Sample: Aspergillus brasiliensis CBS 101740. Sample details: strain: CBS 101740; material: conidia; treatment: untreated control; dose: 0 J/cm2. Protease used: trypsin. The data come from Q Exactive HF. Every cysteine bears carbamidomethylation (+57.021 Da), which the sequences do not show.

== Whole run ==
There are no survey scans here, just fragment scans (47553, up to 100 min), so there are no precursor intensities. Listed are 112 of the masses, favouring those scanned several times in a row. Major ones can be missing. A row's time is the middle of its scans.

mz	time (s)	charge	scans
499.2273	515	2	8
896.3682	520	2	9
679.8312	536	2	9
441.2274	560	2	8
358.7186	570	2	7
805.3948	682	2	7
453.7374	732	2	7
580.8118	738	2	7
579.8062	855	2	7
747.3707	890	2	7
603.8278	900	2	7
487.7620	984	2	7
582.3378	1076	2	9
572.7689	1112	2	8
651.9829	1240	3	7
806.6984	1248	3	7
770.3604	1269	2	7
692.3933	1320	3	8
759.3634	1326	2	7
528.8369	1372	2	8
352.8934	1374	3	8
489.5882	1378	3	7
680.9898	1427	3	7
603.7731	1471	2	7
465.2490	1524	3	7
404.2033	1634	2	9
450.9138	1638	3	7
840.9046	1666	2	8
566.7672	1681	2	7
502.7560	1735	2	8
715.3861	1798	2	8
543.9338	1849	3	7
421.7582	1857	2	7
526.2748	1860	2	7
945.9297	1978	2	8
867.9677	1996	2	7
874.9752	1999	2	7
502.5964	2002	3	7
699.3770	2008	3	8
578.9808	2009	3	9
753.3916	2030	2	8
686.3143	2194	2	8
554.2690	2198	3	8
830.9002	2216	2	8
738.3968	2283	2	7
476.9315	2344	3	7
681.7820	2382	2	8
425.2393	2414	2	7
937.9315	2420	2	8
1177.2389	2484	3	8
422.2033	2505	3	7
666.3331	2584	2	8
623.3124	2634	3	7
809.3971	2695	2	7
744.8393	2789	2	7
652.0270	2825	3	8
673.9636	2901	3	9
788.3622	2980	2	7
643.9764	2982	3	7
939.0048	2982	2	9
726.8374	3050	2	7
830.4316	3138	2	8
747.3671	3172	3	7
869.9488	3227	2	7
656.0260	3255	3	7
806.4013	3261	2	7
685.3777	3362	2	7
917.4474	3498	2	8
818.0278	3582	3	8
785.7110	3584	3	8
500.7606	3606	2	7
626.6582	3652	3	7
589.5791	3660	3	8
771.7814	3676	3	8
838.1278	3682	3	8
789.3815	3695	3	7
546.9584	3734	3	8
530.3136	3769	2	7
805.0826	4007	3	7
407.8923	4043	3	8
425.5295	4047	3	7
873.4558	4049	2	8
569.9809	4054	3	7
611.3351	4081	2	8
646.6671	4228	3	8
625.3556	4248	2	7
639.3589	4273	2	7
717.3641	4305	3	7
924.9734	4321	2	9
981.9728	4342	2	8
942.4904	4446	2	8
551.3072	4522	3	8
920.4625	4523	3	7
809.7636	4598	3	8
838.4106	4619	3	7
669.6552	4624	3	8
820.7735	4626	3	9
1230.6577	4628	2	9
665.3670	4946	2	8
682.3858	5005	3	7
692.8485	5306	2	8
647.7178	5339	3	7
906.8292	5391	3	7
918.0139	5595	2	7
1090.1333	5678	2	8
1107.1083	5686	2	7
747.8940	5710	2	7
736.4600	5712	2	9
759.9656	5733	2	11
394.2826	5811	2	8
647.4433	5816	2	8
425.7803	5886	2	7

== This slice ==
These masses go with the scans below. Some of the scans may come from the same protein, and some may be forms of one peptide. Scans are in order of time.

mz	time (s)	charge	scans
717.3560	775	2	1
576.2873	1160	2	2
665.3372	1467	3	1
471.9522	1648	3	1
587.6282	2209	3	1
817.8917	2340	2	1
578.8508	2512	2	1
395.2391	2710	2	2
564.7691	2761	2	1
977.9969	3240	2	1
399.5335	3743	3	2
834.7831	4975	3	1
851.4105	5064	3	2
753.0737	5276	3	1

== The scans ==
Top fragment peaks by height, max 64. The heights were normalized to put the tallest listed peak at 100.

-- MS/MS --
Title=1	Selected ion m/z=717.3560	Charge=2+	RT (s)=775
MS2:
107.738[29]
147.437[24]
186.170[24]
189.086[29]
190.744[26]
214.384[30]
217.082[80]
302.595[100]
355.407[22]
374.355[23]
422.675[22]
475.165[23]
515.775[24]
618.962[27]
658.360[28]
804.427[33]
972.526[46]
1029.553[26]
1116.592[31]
Candidate sequences:
1) SETSGPAFEQRPK (0.90)
Fragment assignments: 189.086 (a2), 217.082 (b2), 804.427 (y6), 972.526 (y8), 1029.553 (y9), 1116.592 (y10)

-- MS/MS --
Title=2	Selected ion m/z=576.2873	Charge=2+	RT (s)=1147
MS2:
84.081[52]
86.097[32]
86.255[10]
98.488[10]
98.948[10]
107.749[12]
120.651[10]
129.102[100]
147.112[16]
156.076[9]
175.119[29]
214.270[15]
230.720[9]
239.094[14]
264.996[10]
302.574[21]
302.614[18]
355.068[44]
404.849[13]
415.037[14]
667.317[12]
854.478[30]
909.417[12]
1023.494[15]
Candidate sequences:
1) KNLETDFER (0.99)
Fragment assignments: 84.081 (K-NH3 immonium), 86.097 (L/I immonium), 175.119 (y1), 667.317 (y5), 909.417 (y7), 1023.494 (y8)

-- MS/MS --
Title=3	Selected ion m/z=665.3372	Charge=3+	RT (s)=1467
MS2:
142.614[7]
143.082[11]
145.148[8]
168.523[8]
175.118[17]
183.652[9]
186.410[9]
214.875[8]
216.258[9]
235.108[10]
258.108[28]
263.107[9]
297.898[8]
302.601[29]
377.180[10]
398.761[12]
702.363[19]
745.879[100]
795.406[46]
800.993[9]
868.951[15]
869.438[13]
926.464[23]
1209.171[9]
Candidate sequences:
1) AADFVSAGSGETREEALKR (0.90)
Fragment assignments: 143.082 (b2), 175.118 (y1), 258.108 (b3), 702.363 (y13²⁺), 745.879 (y14²⁺), 795.406 (y15²⁺), 868.951 (y16²⁺), 926.464 (y17²⁺)

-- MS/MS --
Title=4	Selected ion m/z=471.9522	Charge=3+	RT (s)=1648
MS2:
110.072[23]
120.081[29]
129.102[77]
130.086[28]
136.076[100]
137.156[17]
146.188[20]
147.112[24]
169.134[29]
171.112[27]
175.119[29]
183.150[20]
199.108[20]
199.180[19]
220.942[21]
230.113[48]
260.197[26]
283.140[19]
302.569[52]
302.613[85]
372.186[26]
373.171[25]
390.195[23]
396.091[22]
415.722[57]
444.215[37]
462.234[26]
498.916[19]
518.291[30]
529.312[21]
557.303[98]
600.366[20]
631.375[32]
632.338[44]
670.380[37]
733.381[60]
Candidate sequences:
1) TRDALILLKQDK (0.99)
Fragment assignments: 129.102 (y1-H2O), 130.086 (y1-NH3), 147.112 (y1), 372.186 (y3-H2O), 373.171 (y3-NH3), 390.195 (y3), 444.215 (b4), 518.291 (y4), 557.303 (b5), 631.375 (y5), 670.380 (b6)

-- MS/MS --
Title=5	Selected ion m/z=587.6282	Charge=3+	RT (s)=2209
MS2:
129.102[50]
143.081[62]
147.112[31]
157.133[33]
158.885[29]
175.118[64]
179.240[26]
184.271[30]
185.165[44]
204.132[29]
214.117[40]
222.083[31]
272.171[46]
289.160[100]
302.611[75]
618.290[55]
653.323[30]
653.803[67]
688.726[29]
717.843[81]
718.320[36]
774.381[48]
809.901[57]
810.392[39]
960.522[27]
Candidate sequences:
1) AAALQAGFLRDENDNR (0.90)
Fragment assignments: 143.081 (b2), 175.118 (y1), 214.117 (b3), 289.160 (y2), 618.290 (y10²⁺), 653.803 (y11²⁺), 717.843 (y12²⁺), 774.381 (y13²⁺), 809.901 (y14²⁺)

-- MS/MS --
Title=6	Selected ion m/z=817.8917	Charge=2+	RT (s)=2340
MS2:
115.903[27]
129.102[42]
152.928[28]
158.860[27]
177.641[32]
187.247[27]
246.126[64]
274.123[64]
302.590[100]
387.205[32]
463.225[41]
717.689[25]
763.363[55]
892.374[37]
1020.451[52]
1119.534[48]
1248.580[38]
Candidate sequences:
1) CLLEVQESGGVSNSR (0.90)
Fragment assignments: 246.126 (a2), 274.123 (b2), 387.205 (b3), 463.225 (y4), 763.363 (y8), 1119.534 (y11), 1248.580 (y12)

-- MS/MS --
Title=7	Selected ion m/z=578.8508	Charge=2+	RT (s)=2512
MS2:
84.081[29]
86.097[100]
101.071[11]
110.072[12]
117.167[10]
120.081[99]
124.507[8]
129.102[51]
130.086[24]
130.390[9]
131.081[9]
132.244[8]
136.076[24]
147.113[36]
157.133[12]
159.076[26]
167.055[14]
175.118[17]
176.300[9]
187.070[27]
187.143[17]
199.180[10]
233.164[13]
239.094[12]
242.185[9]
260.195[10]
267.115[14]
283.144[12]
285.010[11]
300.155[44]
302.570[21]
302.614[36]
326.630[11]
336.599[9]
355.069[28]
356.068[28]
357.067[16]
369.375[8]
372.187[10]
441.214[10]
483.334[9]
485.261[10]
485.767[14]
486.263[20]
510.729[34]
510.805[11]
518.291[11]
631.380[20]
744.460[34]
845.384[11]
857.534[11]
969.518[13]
Against scan 4, this peptide measures about 257.15 Da lighter. The peaks in common include scan 4's y1, y4 and y5. Moved by the same mass: that scan's b4 to 187.070 (b2 here), b5 to 300.155 (b3 here).
Candidate sequences:
1) DALILLKQDK (0.99)
Fragment assignments: 84.081 (K-NH3 immonium), 86.097 (L/I immonium), 101.071 (Q immonium), 129.102 (y1-H2O), 130.086 (y1-NH3), 147.113 (y1), 159.076 (a2), 187.070 (b2), 300.155 (b3), 372.187 (y3-H2O), 518.291 (y4), 631.380 (y5), 744.460 (y6), 857.534 (y7)

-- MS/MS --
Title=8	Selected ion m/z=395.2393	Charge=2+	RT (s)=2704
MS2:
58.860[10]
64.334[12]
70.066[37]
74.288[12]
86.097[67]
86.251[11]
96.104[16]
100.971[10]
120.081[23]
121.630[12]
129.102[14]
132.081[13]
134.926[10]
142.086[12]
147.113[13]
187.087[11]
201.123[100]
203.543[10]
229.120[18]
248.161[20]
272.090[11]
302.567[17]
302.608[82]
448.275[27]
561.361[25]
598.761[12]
Candidate sequences:
1) DLISITK (0.70)
2) none of these (0.30)
Fragment assignments: 86.097 (L/I immonium), 129.102 (y1-H2O), 147.113 (y1), 201.123 (a2), 229.120 (b2), 248.161 (y2), 448.275 (y4), 561.361 (y5)

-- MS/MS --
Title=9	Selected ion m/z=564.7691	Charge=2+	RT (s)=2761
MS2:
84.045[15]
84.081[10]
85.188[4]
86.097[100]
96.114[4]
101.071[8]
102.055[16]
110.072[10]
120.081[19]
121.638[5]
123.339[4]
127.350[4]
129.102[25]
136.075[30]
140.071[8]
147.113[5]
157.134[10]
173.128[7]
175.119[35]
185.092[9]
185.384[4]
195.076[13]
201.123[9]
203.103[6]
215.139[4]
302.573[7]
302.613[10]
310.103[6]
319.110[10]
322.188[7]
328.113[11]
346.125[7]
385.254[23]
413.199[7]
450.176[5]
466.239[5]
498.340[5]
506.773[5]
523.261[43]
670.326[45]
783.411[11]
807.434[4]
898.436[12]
Candidate sequences:
1) ETDLFGYQR (0.99)
Fragment assignments: 84.045 (E-H2O immonium), 86.097 (L/I immonium), 101.071 (Q immonium), 102.055 (a1), 120.081 (F immonium), 136.075 (Y immonium), 175.119 (y1), 203.103 (a2), 328.113 (b3-H2O), 346.125 (b3), 466.239 (y3), 523.261 (y4), 670.326 (y5), 783.411 (y6), 898.436 (y7)

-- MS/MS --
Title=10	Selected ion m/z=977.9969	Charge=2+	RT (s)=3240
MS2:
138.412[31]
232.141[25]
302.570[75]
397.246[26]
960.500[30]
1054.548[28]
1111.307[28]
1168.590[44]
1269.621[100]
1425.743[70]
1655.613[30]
Candidate sequences:
1) QSSVQGVTGGSLTTFSVSGR (0.90)
Fragment assignments: 232.141 (y2), 1054.548 (y10), 1168.590 (y12), 1269.621 (y13), 1425.743 (y15)

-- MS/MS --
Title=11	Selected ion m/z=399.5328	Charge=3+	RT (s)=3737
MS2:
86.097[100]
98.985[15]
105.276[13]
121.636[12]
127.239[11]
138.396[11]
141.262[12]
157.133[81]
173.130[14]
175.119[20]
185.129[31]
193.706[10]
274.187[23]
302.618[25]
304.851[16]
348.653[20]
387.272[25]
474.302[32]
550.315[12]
Candidate sequences: unassigned

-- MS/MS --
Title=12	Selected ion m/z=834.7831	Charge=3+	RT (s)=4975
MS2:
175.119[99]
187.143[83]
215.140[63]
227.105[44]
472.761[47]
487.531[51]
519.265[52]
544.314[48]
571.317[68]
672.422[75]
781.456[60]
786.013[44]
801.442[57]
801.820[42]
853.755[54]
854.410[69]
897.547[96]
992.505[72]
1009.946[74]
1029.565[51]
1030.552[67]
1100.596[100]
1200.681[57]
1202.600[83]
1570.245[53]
Candidate sequences:
1) SRDVLPLYEEVVAEVEKLNAAR picked at isotope +2 (0.90)
Fragment assignments: 175.119 (y1), 472.761 (b8²⁺), 544.314 (y5), 571.317 (b5), 672.422 (y6), 781.456 (b7), 801.442 (y7), 1029.565 (y9), 1100.596 (y10), 1202.600 (b10)

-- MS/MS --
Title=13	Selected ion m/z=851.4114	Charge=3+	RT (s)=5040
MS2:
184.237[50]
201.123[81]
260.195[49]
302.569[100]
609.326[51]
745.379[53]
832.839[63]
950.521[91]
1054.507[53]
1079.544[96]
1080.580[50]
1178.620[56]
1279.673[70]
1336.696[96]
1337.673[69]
Candidate sequences:
1) QGWEEDKDNIGTVEDLLDAYIK picked at isotope +1 (0.85)
2) none of these (0.15)
Fragment assignments: 201.123 (TV internal), 260.195 (y2), 609.326 (y5), 950.521 (y8), 1079.544 (y9), 1178.620 (y10), 1279.673 (y11), 1336.696 (y12)

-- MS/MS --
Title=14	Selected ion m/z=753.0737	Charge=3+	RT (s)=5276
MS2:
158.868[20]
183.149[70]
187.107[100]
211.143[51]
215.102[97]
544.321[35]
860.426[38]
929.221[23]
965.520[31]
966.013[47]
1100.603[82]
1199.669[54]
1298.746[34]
Candidate sequences:
1) DVLPLYEEVVAEVEKLNAAR (0.90)
Fragment assignments: 183.149 (LP-CO internal), 187.107 (a2), 211.143 (LP internal), 215.102 (b2), 544.321 (y5), 965.520 (y17²⁺), 1100.603 (y10), 1199.669 (y11), 1298.746 (y12)

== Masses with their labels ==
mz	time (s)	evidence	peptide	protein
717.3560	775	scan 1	SETSGPAFEQRPK	Nucleoporin NUP37 (A0A1L9V354)
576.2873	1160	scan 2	KNLETDFER	Uncharacterized protein (A0A1L9URU5)
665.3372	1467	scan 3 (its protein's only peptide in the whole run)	AADFVSAGSGETREEALKR	Cobalamin-independent methionine synthase MetE C-terminal/archaeal domain-containing protein (A0A1L9USW4) (rests on one peptide)
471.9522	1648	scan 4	TRDALILLKQDK	Uncharacterized protein (A0A1L9UGB3)
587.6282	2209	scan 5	AAALQAGFLRDENDNR	Uncharacterized protein (A0A1L9URU5)
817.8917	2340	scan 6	CLLEVQESGGVSNSR	Uncharacterized protein (A0A1L9UGB3)
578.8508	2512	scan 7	DALILLKQDK	Uncharacterized protein (A0A1L9UGB3)
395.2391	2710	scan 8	DLISITK (uncertain)	Uncharacterized protein (A0A1L9UGB3), if the peptide is right
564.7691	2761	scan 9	ETDLFGYQR	Uncharacterized protein (A0A1L9UGB3)
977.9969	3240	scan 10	QSSVQGVTGGSLTTFSVSGR	Nucleoporin NUP37 (A0A1L9V354)
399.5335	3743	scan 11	unlabelled	-
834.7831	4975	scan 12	SRDVLPLYEEVVAEVEKLNAAR picked at isotope +2	Uncharacterized protein (A0A1L9UGB3)
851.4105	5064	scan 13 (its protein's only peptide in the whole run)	QGWEEDKDNIGTVEDLLDAYIK picked at isotope +1	Cobalamin-independent methionine synthase MetE C-terminal/archaeal domain-containing protein (A0A1L9USW4) (rests on one peptide)
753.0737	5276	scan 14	DVLPLYEEVVAEVEKLNAAR	Uncharacterized protein (A0A1L9UGB3)

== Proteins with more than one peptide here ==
- Scans 1 and 10: 2 peptides of Nucleoporin NUP37 (ASPBRDRAFT_112444, A0A1L9V354). These scans cover residues 419-438 and 449-461 of its 657 residues.
- Scans 2 and 5: 2 peptides of Uncharacterized protein (ASPBRDRAFT_120581, A0A1L9URU5). These scans cover residues 319-334 and 671-679 of its 722 residues.
- Scans 3 and 13: 2 peptides of Cobalamin-independent methionine synthase MetE C-terminal/archaeal domain-containing protein (ASPBRDRAFT_193510, A0A1L9USW4). These scans cover residues 228-249 and 349-367 of its 408 residues.
- Scans 4, 6, 7, 9, 12 and 14: 6 peptides of Uncharacterized protein (ASPBRDRAFT_180929, A0A1L9UGB3). These scans cover residues 24-35, 41-62, 295-303 and 371-385 of its 444 residues. Scan 8 may belong here too.